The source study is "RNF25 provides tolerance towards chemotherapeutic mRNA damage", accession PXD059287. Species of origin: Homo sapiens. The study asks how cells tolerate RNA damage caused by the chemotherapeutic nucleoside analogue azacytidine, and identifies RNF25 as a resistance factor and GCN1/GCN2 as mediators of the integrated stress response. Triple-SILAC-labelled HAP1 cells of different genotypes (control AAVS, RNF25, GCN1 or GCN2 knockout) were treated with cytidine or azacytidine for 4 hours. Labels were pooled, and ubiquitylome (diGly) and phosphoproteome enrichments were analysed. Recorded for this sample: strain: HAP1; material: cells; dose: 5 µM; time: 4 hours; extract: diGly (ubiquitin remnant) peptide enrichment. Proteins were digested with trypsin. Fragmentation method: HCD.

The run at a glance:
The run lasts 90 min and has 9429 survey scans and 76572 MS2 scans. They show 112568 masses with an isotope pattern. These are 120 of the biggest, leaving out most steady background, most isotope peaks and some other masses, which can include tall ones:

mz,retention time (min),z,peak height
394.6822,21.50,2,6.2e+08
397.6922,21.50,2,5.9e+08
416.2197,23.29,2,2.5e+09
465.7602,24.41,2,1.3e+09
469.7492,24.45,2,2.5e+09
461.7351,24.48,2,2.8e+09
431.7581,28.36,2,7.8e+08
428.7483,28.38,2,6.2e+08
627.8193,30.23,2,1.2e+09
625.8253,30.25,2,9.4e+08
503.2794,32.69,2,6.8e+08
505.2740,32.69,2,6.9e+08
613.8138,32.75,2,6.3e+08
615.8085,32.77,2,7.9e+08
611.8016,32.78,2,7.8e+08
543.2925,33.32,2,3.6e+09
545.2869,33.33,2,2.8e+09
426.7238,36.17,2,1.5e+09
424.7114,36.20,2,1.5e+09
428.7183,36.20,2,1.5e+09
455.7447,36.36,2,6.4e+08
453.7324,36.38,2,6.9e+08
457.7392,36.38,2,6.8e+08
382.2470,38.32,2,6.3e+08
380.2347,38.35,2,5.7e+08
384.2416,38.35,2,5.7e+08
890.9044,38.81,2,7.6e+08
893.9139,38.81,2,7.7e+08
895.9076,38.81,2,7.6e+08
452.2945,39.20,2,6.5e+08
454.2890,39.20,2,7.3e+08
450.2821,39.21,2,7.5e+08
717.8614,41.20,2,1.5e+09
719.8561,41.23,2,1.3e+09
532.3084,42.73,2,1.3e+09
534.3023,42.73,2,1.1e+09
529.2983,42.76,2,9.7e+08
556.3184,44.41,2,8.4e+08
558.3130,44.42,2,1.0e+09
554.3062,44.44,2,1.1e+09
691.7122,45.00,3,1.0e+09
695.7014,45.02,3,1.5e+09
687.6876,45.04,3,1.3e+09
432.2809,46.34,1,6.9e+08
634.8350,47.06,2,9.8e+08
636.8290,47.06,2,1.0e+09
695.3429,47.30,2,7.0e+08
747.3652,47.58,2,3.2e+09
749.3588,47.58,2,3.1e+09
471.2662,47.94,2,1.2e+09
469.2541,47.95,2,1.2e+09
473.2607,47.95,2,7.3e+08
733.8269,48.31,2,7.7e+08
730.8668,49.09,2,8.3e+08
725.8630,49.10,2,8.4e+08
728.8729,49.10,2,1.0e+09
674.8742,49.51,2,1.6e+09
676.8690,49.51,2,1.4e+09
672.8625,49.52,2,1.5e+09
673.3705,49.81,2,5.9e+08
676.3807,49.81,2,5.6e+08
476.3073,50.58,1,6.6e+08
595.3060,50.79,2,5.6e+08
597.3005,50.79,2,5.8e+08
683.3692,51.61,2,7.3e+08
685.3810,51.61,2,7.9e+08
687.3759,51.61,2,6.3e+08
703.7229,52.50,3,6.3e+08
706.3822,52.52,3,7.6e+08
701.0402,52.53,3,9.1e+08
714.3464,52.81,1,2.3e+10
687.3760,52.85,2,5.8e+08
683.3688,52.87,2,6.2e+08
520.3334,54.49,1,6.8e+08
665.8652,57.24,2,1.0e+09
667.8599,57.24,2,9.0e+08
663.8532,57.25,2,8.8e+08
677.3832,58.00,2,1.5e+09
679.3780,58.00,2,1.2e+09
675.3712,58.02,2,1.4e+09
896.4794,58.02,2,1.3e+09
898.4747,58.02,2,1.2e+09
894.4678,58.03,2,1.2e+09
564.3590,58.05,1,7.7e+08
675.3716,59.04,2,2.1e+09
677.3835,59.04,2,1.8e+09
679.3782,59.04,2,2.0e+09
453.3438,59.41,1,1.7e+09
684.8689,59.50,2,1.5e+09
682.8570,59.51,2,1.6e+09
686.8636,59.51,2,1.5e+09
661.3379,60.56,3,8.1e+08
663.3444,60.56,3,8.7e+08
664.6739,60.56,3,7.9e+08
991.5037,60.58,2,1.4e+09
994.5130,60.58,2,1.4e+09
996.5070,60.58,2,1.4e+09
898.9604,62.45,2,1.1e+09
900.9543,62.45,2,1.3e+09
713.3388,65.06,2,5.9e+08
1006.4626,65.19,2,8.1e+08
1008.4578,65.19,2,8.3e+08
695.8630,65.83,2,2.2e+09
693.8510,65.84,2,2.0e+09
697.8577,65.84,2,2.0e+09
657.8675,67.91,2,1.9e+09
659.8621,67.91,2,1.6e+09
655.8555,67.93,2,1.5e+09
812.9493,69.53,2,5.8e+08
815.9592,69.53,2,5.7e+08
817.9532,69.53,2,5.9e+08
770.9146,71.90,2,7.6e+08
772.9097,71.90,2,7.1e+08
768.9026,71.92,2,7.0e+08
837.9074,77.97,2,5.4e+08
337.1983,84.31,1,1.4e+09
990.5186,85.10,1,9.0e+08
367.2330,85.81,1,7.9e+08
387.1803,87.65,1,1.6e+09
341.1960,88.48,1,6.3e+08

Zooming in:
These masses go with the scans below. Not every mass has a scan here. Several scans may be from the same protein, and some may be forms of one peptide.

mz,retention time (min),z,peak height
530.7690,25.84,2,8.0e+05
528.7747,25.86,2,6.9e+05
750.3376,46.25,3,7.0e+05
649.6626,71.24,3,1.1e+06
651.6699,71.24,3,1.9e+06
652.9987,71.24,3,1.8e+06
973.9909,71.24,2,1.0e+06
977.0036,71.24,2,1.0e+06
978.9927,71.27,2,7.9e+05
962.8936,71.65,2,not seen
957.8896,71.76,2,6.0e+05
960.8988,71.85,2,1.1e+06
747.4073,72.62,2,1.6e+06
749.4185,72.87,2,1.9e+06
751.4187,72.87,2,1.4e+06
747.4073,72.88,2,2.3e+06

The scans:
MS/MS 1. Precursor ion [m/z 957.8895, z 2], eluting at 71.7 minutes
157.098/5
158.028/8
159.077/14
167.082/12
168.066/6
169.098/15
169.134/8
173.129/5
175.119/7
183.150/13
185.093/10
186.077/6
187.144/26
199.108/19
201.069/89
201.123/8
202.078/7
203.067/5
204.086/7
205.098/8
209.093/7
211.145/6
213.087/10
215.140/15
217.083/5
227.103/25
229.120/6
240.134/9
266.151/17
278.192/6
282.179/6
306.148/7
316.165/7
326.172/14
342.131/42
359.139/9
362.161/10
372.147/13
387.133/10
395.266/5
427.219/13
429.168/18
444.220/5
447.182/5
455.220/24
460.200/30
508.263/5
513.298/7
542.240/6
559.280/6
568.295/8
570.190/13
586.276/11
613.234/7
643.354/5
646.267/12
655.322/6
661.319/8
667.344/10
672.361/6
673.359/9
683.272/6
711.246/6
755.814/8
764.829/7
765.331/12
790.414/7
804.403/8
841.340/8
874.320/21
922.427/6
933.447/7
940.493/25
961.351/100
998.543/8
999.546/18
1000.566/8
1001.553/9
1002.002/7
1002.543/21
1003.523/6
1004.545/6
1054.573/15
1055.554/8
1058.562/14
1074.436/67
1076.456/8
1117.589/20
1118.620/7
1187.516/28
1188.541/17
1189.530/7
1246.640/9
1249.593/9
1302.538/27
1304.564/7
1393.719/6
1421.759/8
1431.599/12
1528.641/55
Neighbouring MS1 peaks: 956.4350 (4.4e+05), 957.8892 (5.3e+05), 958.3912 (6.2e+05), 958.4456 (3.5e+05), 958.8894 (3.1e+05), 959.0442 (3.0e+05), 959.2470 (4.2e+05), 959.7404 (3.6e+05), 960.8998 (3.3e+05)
Top candidate: TGC[+125.0477]PEDLISC[+125.0477]ADC[+125.0477]GR - 90%
Annotated peaks: [(159.077, "b2"), (175.119, "y1"), (342.131, "int. PED"), (359.139, "a3"), (387.133, "b3"), (460.200, "y3"), (568.295, "int. PEDLI"), (570.190, "int. C[+125.0477]PED"), (613.234, "b5"), (646.267, "y5"), (755.814, "y12-H2O++"), (764.829, "y12++"), (765.331, "y12++ isotope"), (841.340, "b7"), (874.320, "y6"), (961.351, "y7"), (1074.436, "y8"), (1187.516, "y9"), (1302.538, "y10"), (1431.599, "y11"), (1528.641, "y12")]

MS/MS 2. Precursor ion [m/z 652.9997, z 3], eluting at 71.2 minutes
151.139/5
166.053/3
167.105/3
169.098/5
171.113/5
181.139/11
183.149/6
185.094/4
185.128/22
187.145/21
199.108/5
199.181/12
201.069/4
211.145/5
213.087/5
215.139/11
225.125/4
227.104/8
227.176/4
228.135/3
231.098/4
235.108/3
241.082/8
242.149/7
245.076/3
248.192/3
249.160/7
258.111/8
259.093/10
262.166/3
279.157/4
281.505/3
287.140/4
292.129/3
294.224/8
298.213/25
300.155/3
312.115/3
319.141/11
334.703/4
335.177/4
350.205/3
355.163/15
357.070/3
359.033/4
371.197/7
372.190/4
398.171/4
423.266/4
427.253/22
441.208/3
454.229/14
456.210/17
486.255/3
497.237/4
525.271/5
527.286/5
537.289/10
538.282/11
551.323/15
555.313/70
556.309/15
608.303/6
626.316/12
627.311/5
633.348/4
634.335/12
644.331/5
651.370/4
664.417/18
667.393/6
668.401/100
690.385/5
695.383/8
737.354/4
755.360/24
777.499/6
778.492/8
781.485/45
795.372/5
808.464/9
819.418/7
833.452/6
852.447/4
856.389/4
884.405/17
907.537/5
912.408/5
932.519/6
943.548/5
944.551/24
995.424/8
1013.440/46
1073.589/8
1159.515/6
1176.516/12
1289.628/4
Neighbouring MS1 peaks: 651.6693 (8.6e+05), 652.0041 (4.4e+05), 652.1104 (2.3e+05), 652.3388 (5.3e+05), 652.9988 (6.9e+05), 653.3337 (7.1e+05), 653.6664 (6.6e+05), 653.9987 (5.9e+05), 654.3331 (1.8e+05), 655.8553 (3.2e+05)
Top candidate: TPEQVAEEEYLLQELR(+10) - 99%
Annotated peaks: [(171.113, "a2"), (185.128, "y1"), (199.108, "b2"), (199.181, "int. LL-CO"), (227.104, "int. PE"), (227.176, "int. LL"), (228.135, "int. QV"), (231.098, "int. EE-CO"), (241.082, "int. EE-H2O"), (242.149, "int. LQ"), (258.111, "int. EQ"), (259.093, "int. EE"), (298.213, "y2"), (300.155, "a3"), (334.703, "y5++"), (355.163, "int. PEQ"), (371.197, "int. LQE"), (427.253, "y3"), (454.229, "int. PEQV"), (456.210, "b4"), (525.271, "int. PEQVA"), (538.282, "y4-NH3"), (555.313, "y4"), (608.303, "b6-H2O"), (626.316, "b6"), (651.370, "y5-NH3"), (668.401, "y5"), (737.354, "b7-H2O"), (755.360, "b7"), (781.485, "y6"), (884.405, "b8"), (944.551, "y7"), (995.424, "b9-H2O"), (1013.440, "b9"), (1073.589, "y8"), (1176.516, "b10")]

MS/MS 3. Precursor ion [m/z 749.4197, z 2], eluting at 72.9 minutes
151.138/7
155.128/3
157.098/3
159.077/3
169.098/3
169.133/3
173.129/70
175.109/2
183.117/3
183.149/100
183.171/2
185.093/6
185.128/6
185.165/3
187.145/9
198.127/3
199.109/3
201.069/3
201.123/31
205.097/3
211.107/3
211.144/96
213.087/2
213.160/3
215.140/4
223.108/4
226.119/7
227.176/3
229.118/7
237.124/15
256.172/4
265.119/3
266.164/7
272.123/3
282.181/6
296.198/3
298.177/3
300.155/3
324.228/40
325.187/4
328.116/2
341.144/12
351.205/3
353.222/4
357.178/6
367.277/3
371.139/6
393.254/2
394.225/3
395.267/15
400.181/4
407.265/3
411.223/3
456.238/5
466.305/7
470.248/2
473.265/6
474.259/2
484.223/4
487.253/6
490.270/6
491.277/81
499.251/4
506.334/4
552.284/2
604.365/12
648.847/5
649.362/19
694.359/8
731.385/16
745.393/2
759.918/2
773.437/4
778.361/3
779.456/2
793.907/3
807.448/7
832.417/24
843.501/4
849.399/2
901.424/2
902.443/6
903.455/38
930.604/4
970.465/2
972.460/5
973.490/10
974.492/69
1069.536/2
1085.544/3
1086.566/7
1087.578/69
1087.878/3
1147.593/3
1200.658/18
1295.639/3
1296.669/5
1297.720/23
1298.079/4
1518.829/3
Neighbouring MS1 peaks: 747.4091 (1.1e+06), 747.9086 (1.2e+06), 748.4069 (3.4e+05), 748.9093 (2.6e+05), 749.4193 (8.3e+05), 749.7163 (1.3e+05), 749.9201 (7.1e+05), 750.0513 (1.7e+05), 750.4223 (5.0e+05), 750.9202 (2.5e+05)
Top candidate: TVPLLAAC[+125.0477]LPQDK[+4.0251] - 90%
Annotated peaks: [(151.138, "y1"), (173.129, "a2"), (183.149, "int. PL-CO"), (185.128, "int. LA"), (201.123, "b2"), (211.144, "int. PL"), (226.119, "int. PQ"), (227.176, "int. LL"), (266.164, "y2"), (298.177, "b3"), (324.228, "int. PLL"), (341.144, "int. PQD"), (371.139, "int. AAC[+125.0477]"), (393.254, "b4-H2O"), (394.225, "y3"), (395.267, "int. PLLA"), (466.305, "int. PLLAA"), (473.265, "y4-H2O"), (484.223, "int. LAAC[+125.0477]"), (491.277, "y4"), (506.334, "b5-H2O"), (604.365, "y5"), (649.362, "y11++"), (694.359, "int. PLLAAC[+125.0477]"), (832.417, "y6"), (903.455, "y7"), (974.492, "y8"), (1087.578, "y9"), (1200.658, "y10"), (1297.720, "y11")]

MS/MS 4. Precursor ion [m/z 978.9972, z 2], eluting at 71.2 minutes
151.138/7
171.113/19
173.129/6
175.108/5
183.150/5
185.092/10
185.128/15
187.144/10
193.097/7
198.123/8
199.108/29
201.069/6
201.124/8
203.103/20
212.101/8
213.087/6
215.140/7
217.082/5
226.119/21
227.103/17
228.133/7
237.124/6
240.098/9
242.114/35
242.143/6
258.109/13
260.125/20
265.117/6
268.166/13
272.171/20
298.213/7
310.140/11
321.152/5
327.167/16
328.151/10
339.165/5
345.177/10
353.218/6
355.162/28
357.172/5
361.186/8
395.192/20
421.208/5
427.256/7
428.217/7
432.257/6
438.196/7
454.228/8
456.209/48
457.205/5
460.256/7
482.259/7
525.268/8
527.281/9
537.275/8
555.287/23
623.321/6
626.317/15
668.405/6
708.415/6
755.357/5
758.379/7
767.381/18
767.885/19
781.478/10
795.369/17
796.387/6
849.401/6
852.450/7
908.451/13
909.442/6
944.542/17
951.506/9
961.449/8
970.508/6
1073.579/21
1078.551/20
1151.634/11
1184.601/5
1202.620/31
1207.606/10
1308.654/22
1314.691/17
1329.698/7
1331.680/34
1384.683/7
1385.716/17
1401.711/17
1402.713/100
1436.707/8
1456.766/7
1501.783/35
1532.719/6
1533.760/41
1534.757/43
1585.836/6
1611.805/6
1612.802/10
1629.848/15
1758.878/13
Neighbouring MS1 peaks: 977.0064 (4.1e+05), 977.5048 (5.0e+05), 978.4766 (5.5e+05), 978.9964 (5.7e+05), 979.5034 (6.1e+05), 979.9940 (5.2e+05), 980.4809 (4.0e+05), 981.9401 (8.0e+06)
Same neutral mass as scan 2, at another charge and at about the same time. Recurring here: scan 2's b7, y1, y2, y3, y5, y6, y7 and y8.
Top candidate: TPEQVAEEEYLLQELR(+10) - 99%
Annotated peaks: [(171.113, "a2"), (185.128, "y1"), (199.108, "b2"), (298.213, "y2"), (310.140, "b3-H2O"), (328.151, "b3"), (355.162, "int. PEQ"), (427.256, "y3"), (428.217, "a4"), (438.196, "b4-H2O"), (454.228, "int. PEQV"), (456.209, "b4"), (525.268, "int. PEQVA"), (527.281, "a5"), (537.275, "b5-H2O"), (555.287, "b5"), (626.317, "b6"), (668.405, "y5"), (755.357, "b7"), (781.478, "y6"), (944.542, "y7"), (1073.579, "y8"), (1184.601, "y9-H2O"), (1202.620, "y9"), (1331.680, "y10"), (1384.683, "b12-H2O"), (1402.713, "y11"), (1501.783, "y12"), (1611.805, "y13-H2O"), (1612.802, "y13-NH3"), (1629.848, "y13"), (1758.878, "y14")]

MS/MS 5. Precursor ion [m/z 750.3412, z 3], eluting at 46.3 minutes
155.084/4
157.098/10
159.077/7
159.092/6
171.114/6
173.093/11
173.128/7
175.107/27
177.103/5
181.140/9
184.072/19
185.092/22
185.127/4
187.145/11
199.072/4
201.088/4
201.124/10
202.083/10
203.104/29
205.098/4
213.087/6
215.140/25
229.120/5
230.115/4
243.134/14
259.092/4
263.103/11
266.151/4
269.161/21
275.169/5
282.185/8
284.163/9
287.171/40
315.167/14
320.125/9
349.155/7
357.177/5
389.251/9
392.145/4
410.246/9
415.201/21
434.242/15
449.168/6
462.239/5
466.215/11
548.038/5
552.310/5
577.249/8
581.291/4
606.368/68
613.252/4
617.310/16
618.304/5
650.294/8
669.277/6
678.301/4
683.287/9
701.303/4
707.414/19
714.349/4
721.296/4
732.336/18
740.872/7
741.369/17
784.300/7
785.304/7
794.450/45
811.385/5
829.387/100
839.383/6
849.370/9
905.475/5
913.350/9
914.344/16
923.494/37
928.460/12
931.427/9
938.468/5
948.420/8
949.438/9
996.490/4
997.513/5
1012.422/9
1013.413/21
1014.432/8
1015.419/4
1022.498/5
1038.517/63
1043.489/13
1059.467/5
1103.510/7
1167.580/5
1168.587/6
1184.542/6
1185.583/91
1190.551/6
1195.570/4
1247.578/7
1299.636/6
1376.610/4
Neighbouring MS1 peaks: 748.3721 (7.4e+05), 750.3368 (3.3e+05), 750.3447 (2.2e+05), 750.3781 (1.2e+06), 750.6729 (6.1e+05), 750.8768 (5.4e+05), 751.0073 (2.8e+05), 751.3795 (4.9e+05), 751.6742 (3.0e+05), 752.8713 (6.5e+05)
Top candidate: LENSTQAEEGFDVPDC[+125.0477]K[+114.0429]K - 60% / LENSTQAEEGFDVPDC[+125.0477]KK[+114.0429] - 25%
These differ only in where the modification sits.
Annotated peaks for the first candidate: [(215.140, "a2"), (243.134, "b2"), (320.125, "int. GFD"), (357.177, "b3"), (389.251, "y2"), (415.201, "y5++"), (449.168, "int. EGFD"), (617.310, "y3"), (683.287, "int. PDC[+125.0477]K[+114.0429]"), (732.336, "y4"), (811.385, "y5-H2O"), (829.387, "y5"), (928.460, "y6"), (1043.489, "y7"), (1059.467, "b10"), (1190.551, "y8"), (1247.578, "y9"), (1376.610, "y10")]

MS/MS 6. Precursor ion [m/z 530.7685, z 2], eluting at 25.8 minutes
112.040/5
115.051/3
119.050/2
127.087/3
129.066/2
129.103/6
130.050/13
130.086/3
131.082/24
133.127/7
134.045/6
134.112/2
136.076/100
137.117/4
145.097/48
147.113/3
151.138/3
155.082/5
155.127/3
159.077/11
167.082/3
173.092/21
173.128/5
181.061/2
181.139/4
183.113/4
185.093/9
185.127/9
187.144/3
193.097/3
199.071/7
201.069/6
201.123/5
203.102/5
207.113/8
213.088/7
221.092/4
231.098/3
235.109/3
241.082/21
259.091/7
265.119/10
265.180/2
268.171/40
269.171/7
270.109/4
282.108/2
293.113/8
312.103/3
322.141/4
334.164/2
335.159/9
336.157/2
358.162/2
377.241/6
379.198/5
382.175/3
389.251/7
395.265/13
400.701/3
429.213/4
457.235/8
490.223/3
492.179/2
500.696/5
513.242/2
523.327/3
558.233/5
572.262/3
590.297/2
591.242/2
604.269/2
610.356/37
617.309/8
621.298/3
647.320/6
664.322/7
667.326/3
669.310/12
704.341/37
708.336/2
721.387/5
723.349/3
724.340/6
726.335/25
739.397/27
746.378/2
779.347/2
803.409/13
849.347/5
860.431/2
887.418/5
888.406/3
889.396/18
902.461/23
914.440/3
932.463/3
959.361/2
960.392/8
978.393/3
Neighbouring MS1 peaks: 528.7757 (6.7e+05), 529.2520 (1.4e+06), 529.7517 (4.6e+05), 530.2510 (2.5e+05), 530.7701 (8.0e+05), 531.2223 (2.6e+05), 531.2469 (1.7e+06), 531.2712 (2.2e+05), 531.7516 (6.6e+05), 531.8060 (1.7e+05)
Top candidate: SAYESQPIR(+10) - 99%
Annotated peaks: [(131.082, "a2"), (136.076, "Imm-Y"), (159.077, "b2"), (185.127, "y1"), (322.141, "b3"), (395.265, "y3"), (523.327, "y4"), (610.356, "y5"), (721.387, "y6-H2O"), (739.397, "y6"), (902.461, "y7")]

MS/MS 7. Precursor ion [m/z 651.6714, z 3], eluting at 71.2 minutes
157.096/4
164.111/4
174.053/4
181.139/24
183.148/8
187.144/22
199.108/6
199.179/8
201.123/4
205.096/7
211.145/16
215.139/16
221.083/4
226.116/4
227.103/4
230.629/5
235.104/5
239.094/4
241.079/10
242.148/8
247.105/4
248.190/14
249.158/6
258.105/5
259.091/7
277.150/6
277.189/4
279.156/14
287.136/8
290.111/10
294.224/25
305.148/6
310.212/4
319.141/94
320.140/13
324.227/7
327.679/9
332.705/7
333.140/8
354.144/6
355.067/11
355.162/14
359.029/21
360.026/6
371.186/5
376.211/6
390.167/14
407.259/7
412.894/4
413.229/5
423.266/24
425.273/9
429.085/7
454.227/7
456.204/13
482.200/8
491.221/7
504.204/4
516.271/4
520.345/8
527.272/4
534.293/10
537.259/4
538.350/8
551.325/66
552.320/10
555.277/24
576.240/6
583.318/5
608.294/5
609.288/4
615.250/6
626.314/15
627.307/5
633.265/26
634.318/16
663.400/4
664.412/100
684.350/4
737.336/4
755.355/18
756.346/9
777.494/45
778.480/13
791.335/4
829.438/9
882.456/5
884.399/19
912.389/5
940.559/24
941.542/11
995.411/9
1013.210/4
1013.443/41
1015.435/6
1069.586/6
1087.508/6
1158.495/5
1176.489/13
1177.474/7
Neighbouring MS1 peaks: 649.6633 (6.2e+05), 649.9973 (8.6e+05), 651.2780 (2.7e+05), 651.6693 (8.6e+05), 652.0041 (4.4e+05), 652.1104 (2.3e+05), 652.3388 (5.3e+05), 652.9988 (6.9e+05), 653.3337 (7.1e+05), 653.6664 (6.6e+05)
Against scan 2, this peptide measures about 3.98 Da lighter. Recurring here: scan 2's b2, b6, b7, b8 and b9. Moved by the same mass: scan 2's y1 to 181.139, y2 to 294.224, y3 to 423.266, y4 to 551.325, y5 to 664.412.
Top candidate: TPEQVAEEEYLLQELR(+6) - 99%
Annotated peaks: [(164.111, "y1-NH3"), (181.139, "y1"), (199.108, "b2"), (227.103, "int. PE"), (242.148, "int. LQ"), (259.091, "int. EE"), (294.224, "y2"), (332.705, "y5++"), (355.162, "int. PEQ"), (423.266, "y3"), (454.227, "int. PEQV"), (534.293, "y4-NH3"), (551.325, "y4"), (555.277, "b5"), (609.288, "b6-NH3"), (626.314, "b6"), (664.412, "y5"), (755.355, "b7"), (777.494, "y6"), (884.399, "b8"), (940.559, "y7"), (1013.443, "b9"), (1158.495, "b10-H2O")]

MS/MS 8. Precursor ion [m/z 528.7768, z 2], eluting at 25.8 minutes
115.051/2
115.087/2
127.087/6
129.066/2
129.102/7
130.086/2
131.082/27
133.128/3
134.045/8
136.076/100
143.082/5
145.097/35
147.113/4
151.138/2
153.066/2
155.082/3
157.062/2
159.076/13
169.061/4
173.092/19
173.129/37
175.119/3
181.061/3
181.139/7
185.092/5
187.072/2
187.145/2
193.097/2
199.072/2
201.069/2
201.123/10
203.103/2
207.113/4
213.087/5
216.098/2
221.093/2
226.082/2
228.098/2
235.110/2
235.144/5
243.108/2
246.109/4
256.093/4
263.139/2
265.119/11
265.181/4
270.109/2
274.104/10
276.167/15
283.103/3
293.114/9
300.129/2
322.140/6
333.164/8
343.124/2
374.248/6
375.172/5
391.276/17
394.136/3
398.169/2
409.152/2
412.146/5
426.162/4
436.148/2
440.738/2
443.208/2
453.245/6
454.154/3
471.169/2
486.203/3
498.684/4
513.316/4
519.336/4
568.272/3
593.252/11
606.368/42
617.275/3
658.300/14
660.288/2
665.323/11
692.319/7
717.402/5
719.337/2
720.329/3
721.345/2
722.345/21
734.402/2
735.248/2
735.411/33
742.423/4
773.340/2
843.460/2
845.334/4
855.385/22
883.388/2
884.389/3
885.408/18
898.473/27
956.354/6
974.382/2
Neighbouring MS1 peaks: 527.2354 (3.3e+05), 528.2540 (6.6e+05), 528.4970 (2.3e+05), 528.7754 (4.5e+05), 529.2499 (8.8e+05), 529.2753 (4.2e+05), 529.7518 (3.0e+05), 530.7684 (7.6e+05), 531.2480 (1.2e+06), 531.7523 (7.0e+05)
Relative to scan 6, the neutral mass is about 3.98 Da lighter. Recurring here: that scan's b2 and b3. Shifted by that mass: that scan's y1 to 181.139, y3 to 391.276, y4 to 519.336, y5 to 606.368, y6 to 735.411.
Top candidate: SAYESQPIR(+6) - 99%
Annotated peaks: [(131.082, "a2"), (136.076, "Imm-Y"), (159.076, "b2"), (181.139, "y1"), (322.140, "b3"), (374.248, "y3-NH3"), (391.276, "y3"), (440.738, "y7-H2O++"), (519.336, "y4"), (606.368, "y5"), (717.402, "y6-H2O"), (735.411, "y6"), (898.473, "y7")]

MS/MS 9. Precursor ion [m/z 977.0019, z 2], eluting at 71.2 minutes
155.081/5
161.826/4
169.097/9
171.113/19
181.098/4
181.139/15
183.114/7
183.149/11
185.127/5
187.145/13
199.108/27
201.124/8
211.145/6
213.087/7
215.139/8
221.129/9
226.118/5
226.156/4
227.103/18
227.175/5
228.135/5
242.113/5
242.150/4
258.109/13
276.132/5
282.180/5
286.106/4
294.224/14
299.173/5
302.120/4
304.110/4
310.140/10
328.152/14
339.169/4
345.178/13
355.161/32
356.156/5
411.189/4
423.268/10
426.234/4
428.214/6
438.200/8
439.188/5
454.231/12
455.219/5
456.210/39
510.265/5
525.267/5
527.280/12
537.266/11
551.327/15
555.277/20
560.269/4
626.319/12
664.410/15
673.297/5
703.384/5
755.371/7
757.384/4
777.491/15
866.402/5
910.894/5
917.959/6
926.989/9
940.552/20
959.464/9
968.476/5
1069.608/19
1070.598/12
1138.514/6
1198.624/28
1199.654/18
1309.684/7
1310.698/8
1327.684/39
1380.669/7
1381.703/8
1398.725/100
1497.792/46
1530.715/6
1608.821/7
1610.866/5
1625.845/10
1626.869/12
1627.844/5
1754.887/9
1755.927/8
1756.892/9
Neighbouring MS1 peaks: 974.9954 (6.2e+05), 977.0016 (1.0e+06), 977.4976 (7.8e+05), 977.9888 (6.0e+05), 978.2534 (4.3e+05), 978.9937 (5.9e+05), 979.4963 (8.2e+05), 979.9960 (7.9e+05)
The same neutral mass as scan 7, in a different charge state and at about the same time. Recurring here: that scan's b7, y1, y2, y3, y4, y5, y6 and y7.
Top candidate: TPEQVAEEEYLLQELR(+6) - 99%
Annotated peaks: [(171.113, "a2"), (181.098, "b2-H2O"), (181.139, "y1"), (199.108, "b2"), (227.103, "int. PE"), (227.175, "int. LL"), (228.135, "int. QV"), (242.150, "int. LQ"), (258.109, "int. EQ"), (294.224, "y2"), (299.173, "int. QVA"), (310.140, "b3-H2O"), (328.152, "b3"), (355.161, "int. PEQ"), (423.268, "y3"), (428.214, "a4"), (438.200, "b4-H2O"), (439.188, "b4-NH3"), (454.231, "int. PEQV"), (456.210, "b4"), (525.267, "int. PEQVA"), (527.280, "a5"), (537.266, "b5-H2O"), (551.327, "y4"), (555.277, "b5"), (626.319, "b6"), (664.410, "y5"), (755.371, "b7"), (777.491, "y6"), (866.402, "b8-H2O"), (917.959, "y15-NH3++"), (940.552, "y7"), (968.476, "p-NH3++"), (1069.608, "y8"), (1198.624, "y9"), (1309.684, "y10-H2O"), (1310.698, "y10-H2O isotope"), (1327.684, "y10"), (1381.703, "y11-NH3"), (1398.725, "y11"), (1497.792, "y12"), (1530.715, "b13"), (1608.821, "y13-NH3"), (1625.845, "y13"), (1754.887, "y14")]

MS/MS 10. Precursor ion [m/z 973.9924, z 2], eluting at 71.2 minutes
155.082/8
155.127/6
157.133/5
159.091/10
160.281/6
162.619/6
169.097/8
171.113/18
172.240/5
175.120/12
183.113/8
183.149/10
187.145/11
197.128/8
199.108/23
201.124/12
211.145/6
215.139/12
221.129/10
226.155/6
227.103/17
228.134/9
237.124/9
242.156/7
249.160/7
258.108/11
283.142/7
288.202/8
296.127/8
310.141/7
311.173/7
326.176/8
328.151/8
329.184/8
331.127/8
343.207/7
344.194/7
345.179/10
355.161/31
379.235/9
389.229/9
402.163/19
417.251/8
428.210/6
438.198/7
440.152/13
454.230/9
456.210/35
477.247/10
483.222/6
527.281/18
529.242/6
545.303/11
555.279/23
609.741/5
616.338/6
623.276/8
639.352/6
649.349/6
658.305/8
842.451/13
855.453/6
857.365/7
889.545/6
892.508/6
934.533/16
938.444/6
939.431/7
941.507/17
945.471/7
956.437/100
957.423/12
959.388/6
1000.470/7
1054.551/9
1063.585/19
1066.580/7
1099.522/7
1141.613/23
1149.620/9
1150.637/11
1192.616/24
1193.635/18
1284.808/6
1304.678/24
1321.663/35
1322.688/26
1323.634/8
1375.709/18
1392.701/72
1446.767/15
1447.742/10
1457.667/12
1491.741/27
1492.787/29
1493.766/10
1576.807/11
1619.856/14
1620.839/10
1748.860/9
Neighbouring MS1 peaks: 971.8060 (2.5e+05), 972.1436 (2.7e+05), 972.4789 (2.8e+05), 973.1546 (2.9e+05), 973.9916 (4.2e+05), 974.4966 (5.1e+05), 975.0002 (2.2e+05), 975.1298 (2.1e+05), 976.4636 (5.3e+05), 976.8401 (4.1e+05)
Against scan 9, the neutral mass is about 6.02 Da lighter. Recurring here: that scan's b2, b3, b4 and b5. Shifted by that mass: scan 9's y1 to 175.120, y2 to 288.202, y3 to 417.251, y4 to 545.303, y7 to 934.533.
Top candidate: TPEQVAEEEYLLQELR - 99%
Annotated peaks: [(171.113, "a2"), (175.120, "y1"), (199.108, "b2"), (288.202, "y2"), (310.141, "b3-H2O"), (328.151, "b3"), (355.161, "int. PEQ"), (417.251, "y3"), (438.198, "b4-H2O"), (454.230, "int. PEQV"), (456.210, "b4"), (527.281, "a5"), (545.303, "y4"), (555.279, "b5"), (934.533, "y7"), (1063.585, "y8"), (1192.616, "y9"), (1321.663, "y10"), (1392.701, "y11"), (1619.856, "y13"), (1748.860, "y14")]

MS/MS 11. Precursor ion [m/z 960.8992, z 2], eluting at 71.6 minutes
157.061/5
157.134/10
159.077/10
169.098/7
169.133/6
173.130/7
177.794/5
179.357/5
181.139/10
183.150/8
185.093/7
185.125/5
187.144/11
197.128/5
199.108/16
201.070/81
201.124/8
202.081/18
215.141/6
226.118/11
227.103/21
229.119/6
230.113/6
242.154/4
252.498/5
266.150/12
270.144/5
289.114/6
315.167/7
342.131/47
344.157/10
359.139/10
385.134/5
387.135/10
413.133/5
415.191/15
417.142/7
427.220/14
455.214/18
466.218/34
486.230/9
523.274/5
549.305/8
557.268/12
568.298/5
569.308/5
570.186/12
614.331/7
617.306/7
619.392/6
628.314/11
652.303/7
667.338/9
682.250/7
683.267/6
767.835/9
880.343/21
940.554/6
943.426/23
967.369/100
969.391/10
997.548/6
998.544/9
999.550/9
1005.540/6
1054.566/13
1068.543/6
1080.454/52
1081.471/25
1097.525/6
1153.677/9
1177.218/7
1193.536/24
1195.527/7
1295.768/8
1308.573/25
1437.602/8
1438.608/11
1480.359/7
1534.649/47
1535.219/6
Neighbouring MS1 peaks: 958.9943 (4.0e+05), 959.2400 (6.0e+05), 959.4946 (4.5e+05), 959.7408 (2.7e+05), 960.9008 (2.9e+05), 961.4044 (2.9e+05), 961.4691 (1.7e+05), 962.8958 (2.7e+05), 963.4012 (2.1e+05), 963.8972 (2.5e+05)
Compared with scan 1, the neutral mass is about 6.02 Da heavier. Recurring here: that scan's b2 and b3. Shifted by that mass: that scan's y1 to 181.139, y3 to 466.218, y6 to 880.343, y7 to 967.369, y8 to 1080.454.
Top candidate: TGC[+125.0477]PEDLISC[+125.0477]ADC[+125.0477]GR[+6.0201] - 90%
Annotated peaks: [(159.077, "b2"), (181.139, "y1"), (342.131, "int. PED"), (359.139, "a3"), (387.135, "b3"), (455.214, "int. PEDL"), (466.218, "y3"), (568.298, "int. PEDLI"), (570.186, "int. C[+125.0477]PED"), (767.835, "y12++"), (880.343, "y6"), (967.369, "y7"), (1080.454, "y8"), (1193.536, "y9"), (1308.573, "y10"), (1437.602, "y11"), (1438.608, "y11 isotope"), (1534.649, "y12")]

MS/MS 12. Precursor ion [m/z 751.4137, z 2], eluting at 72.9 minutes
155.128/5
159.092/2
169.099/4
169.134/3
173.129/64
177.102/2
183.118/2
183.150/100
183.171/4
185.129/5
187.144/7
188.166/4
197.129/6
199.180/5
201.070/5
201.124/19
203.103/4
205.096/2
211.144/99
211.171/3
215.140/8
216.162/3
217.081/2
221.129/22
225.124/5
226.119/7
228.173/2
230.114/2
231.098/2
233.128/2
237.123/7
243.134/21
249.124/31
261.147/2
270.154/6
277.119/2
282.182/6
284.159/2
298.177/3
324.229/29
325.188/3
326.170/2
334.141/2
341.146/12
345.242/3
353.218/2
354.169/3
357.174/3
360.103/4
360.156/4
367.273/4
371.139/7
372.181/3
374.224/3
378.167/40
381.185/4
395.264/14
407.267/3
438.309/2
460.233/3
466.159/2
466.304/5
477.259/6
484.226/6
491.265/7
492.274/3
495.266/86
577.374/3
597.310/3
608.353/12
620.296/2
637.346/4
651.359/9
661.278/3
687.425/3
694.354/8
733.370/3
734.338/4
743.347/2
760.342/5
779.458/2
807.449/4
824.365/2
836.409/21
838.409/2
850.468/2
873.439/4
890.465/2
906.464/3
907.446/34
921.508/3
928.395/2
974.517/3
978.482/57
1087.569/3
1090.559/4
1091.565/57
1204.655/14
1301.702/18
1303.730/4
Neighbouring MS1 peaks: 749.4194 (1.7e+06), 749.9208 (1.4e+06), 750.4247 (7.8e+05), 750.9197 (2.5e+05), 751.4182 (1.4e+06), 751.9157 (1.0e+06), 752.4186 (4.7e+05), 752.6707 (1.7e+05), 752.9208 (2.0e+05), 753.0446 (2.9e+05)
Compared with scan 3, the neutral mass is about 3.99 Da heavier. Recurring here: scan 3's b2 and b3. Shifted by that mass: scan 3's y1 to 155.128, y2 to 270.154, y4 to 495.266, y5 to 608.353, y6 to 836.409.
Top candidate: TVPLLAAC[+125.0477]LPQDK[+8.0142] - 90%
Annotated peaks: [(155.128, "y1"), (173.129, "a2"), (201.124, "b2"), (270.154, "y2"), (298.177, "b3"), (324.229, "int. PLL"), (341.146, "int. PQD"), (371.139, "int. AAC[+125.0477]"), (381.185, "y3-NH3"), (395.264, "int. PLLA"), (466.304, "int. PLLAA"), (477.259, "y4-H2O"), (484.226, "int. LAAC[+125.0477]"), (495.266, "y4"), (577.374, "b6-H2O"), (608.353, "y5"), (651.359, "y11++"), (836.409, "y6"), (907.446, "y7"), (978.482, "y8"), (1091.565, "y9"), (1204.655, "y10"), (1301.702, "y11")]

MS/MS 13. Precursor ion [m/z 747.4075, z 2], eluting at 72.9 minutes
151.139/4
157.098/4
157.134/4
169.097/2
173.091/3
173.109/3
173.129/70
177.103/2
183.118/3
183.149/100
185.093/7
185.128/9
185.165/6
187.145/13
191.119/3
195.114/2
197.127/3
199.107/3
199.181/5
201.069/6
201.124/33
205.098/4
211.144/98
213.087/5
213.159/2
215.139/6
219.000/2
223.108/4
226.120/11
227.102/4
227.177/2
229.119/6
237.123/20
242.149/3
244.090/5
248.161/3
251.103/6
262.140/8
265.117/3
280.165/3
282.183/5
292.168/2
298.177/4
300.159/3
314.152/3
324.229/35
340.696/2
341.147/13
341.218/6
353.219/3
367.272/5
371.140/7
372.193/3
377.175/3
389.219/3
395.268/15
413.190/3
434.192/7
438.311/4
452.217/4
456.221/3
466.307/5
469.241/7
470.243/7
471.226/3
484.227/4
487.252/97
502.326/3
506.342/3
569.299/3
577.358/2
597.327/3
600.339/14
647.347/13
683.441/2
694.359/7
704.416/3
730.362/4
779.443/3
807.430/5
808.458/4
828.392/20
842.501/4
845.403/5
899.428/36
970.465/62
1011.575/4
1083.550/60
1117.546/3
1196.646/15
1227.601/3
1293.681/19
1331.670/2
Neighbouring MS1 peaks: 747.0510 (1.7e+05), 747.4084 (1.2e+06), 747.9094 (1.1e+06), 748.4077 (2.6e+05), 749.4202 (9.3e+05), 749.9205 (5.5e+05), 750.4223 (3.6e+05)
Against scan 3, this peptide measures about 4.02 Da lighter. Shared peaks include that scan's b2 and b3. Shifted by that mass: that scan's y2 to 262.140, y4 to 487.252, y5 to 600.339, y6 to 828.392, y7 to 899.428.
Top candidate: TVPLLAAC[+125.0477]LPQDK - 90%
Annotated peaks: [(157.134, "int. LA-CO"), (173.129, "a2"), (183.149, "int. PL-CO"), (185.128, "int. LA"), (197.127, "int. VP"), (199.181, "int. LL-CO"), (201.124, "b2"), (211.144, "int. PL"), (226.120, "int. PQ"), (227.177, "int. LL"), (262.140, "y2"), (280.165, "b3-H2O"), (298.177, "b3"), (324.229, "int. PLL"), (341.147, "int. PQD"), (371.140, "int. AAC[+125.0477]"), (395.268, "int. PLLA"), (469.241, "y4-H2O"), (487.252, "y4"), (600.339, "y5"), (647.347, "y11++"), (694.359, "int. PLLAAC[+125.0477]"), (828.392, "y6"), (899.428, "y7"), (970.465, "y8"), (1083.550, "y9"), (1196.646, "y10"), (1293.681, "y11")]

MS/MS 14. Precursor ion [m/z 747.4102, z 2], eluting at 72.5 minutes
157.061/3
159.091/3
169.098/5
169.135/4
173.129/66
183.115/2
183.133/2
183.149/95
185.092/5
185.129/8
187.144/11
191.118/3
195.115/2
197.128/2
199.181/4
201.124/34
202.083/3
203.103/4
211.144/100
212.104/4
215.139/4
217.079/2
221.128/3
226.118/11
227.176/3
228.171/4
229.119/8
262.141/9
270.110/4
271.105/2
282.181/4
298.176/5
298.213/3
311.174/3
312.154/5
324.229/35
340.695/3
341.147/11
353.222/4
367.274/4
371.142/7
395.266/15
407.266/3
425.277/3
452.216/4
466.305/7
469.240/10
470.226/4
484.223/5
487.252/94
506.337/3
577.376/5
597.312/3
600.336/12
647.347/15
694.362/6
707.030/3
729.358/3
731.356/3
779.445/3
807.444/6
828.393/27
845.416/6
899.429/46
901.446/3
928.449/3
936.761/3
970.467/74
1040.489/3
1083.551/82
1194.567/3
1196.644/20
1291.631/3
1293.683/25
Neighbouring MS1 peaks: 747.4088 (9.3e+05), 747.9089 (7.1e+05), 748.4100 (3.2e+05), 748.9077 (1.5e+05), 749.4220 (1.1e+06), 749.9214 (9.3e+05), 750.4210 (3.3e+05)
Same precursor as scan 13 and at about the same time. Shared peaks include scan 13's y5, y6, y7, y8, y9, y10, y11 and y11++.
Top candidate: TVPLLAAC[+125.0477]LPQDK - 90%
Annotated peaks: [(169.135, "int. VP-CO"), (173.129, "a2"), (183.115, "b2-H2O"), (183.149, "int. PL-CO"), (185.129, "int. LA"), (197.128, "int. VP"), (199.181, "int. LL-CO"), (201.124, "b2"), (211.144, "int. PL"), (226.118, "int. PQ"), (227.176, "int. LL"), (262.141, "y2"), (298.176, "b3"), (298.213, "int. LLA"), (324.229, "int. PLL"), (341.147, "int. PQD"), (371.142, "int. AAC[+125.0477]"), (395.266, "int. PLLA"), (466.305, "int. PLLAA"), (469.240, "y4-H2O"), (470.226, "y4-NH3"), (484.223, "int. LAAC[+125.0477]"), (487.252, "y4"), (506.337, "b5-H2O"), (577.376, "b6-H2O"), (600.336, "y5"), (647.347, "y11++"), (694.362, "int. PLLAAC[+125.0477]"), (828.393, "y6"), (899.429, "y7"), (970.467, "y8"), (1083.551, "y9"), (1196.644, "y10"), (1293.683, "y11")]

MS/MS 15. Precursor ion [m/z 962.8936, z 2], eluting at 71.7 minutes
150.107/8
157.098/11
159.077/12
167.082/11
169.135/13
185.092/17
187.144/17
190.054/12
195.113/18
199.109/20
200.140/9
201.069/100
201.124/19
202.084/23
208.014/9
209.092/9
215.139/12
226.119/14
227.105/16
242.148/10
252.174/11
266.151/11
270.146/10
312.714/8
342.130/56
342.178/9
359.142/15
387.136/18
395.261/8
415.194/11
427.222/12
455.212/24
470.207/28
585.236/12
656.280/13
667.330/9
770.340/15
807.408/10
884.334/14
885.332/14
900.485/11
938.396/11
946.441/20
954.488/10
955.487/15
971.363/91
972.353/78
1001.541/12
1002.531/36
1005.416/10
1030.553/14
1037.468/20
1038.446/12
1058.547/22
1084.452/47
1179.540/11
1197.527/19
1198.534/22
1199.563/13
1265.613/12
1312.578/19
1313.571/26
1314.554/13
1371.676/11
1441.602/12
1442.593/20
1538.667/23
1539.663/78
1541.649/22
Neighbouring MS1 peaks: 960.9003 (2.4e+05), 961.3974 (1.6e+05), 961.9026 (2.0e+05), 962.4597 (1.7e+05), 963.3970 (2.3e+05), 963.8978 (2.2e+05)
Relative to scan 1, this peptide measures about 10.01 Da heavier. The peaks in common include scan 1's b2 and b3. Shifted by that mass: that scan's y3 to 470.207, y5 to 656.280, y6 to 884.334, y7 to 971.363, y8 to 1084.452.
Top candidate: TGC[+125.0477]PEDLISC[+125.0477]ADC[+125.0477]GR[+10.0083] - 90%
Annotated peaks: [(159.077, "b2"), (242.148, "y2"), (342.130, "int. PED"), (359.142, "a3"), (387.136, "b3"), (470.207, "y3"), (585.236, "y4"), (656.280, "y5"), (884.334, "y6"), (885.332, "y6 isotope"), (971.363, "y7"), (1084.452, "y8"), (1179.540, "y9-H2O"), (1197.527, "y9"), (1198.534, "y9 isotope"), (1312.578, "y10"), (1313.571, "y10 isotope"), (1441.602, "y11"), (1442.593, "y11 isotope"), (1538.667, "y12")]

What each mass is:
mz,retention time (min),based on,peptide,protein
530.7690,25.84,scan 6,SAYESQPIR(+10),PTCD3
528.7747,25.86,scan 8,SAYESQPIR(+6),PTCD3
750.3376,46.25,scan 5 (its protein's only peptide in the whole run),LENSTQAEEGFDVPDC[+125.0477]K[+114.0429]K (site uncertain),MDM2 (rests on one peptide)
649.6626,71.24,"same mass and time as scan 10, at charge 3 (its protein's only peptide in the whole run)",TPEQVAEEEYLLQELR,DMAP1 (rests on one peptide)
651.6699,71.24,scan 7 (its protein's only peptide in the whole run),TPEQVAEEEYLLQELR(+6),DMAP1 (rests on one peptide)
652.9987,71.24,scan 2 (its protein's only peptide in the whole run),TPEQVAEEEYLLQELR(+10),DMAP1 (rests on one peptide)
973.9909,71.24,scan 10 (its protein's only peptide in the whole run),TPEQVAEEEYLLQELR,DMAP1 (rests on one peptide)
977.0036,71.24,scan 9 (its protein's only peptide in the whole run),TPEQVAEEEYLLQELR(+6),DMAP1 (rests on one peptide)
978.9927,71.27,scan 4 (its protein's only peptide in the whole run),TPEQVAEEEYLLQELR(+10),DMAP1 (rests on one peptide)
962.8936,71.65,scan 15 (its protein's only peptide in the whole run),TGC[+125.0477]PEDLISC[+125.0477]ADC[+125.0477]GR[+10.0083],DPF1 (rests on one peptide)
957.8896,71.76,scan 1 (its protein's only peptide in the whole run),TGC[+125.0477]PEDLISC[+125.0477]ADC[+125.0477]GR,DPF1 (rests on one peptide)
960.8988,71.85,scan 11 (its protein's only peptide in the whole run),TGC[+125.0477]PEDLISC[+125.0477]ADC[+125.0477]GR[+6.0201],DPF1 (rests on one peptide)
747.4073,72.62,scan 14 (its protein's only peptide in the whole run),TVPLLAAC[+125.0477]LPQDK,DTWD2 (rests on one peptide)
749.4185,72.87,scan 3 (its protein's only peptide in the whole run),TVPLLAAC[+125.0477]LPQDK[+4.0251],DTWD2 (rests on one peptide)
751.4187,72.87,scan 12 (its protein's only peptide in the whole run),TVPLLAAC[+125.0477]LPQDK[+8.0142],DTWD2 (rests on one peptide)
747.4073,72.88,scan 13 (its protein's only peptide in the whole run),TVPLLAAC[+125.0477]LPQDK,DTWD2 (rests on one peptide)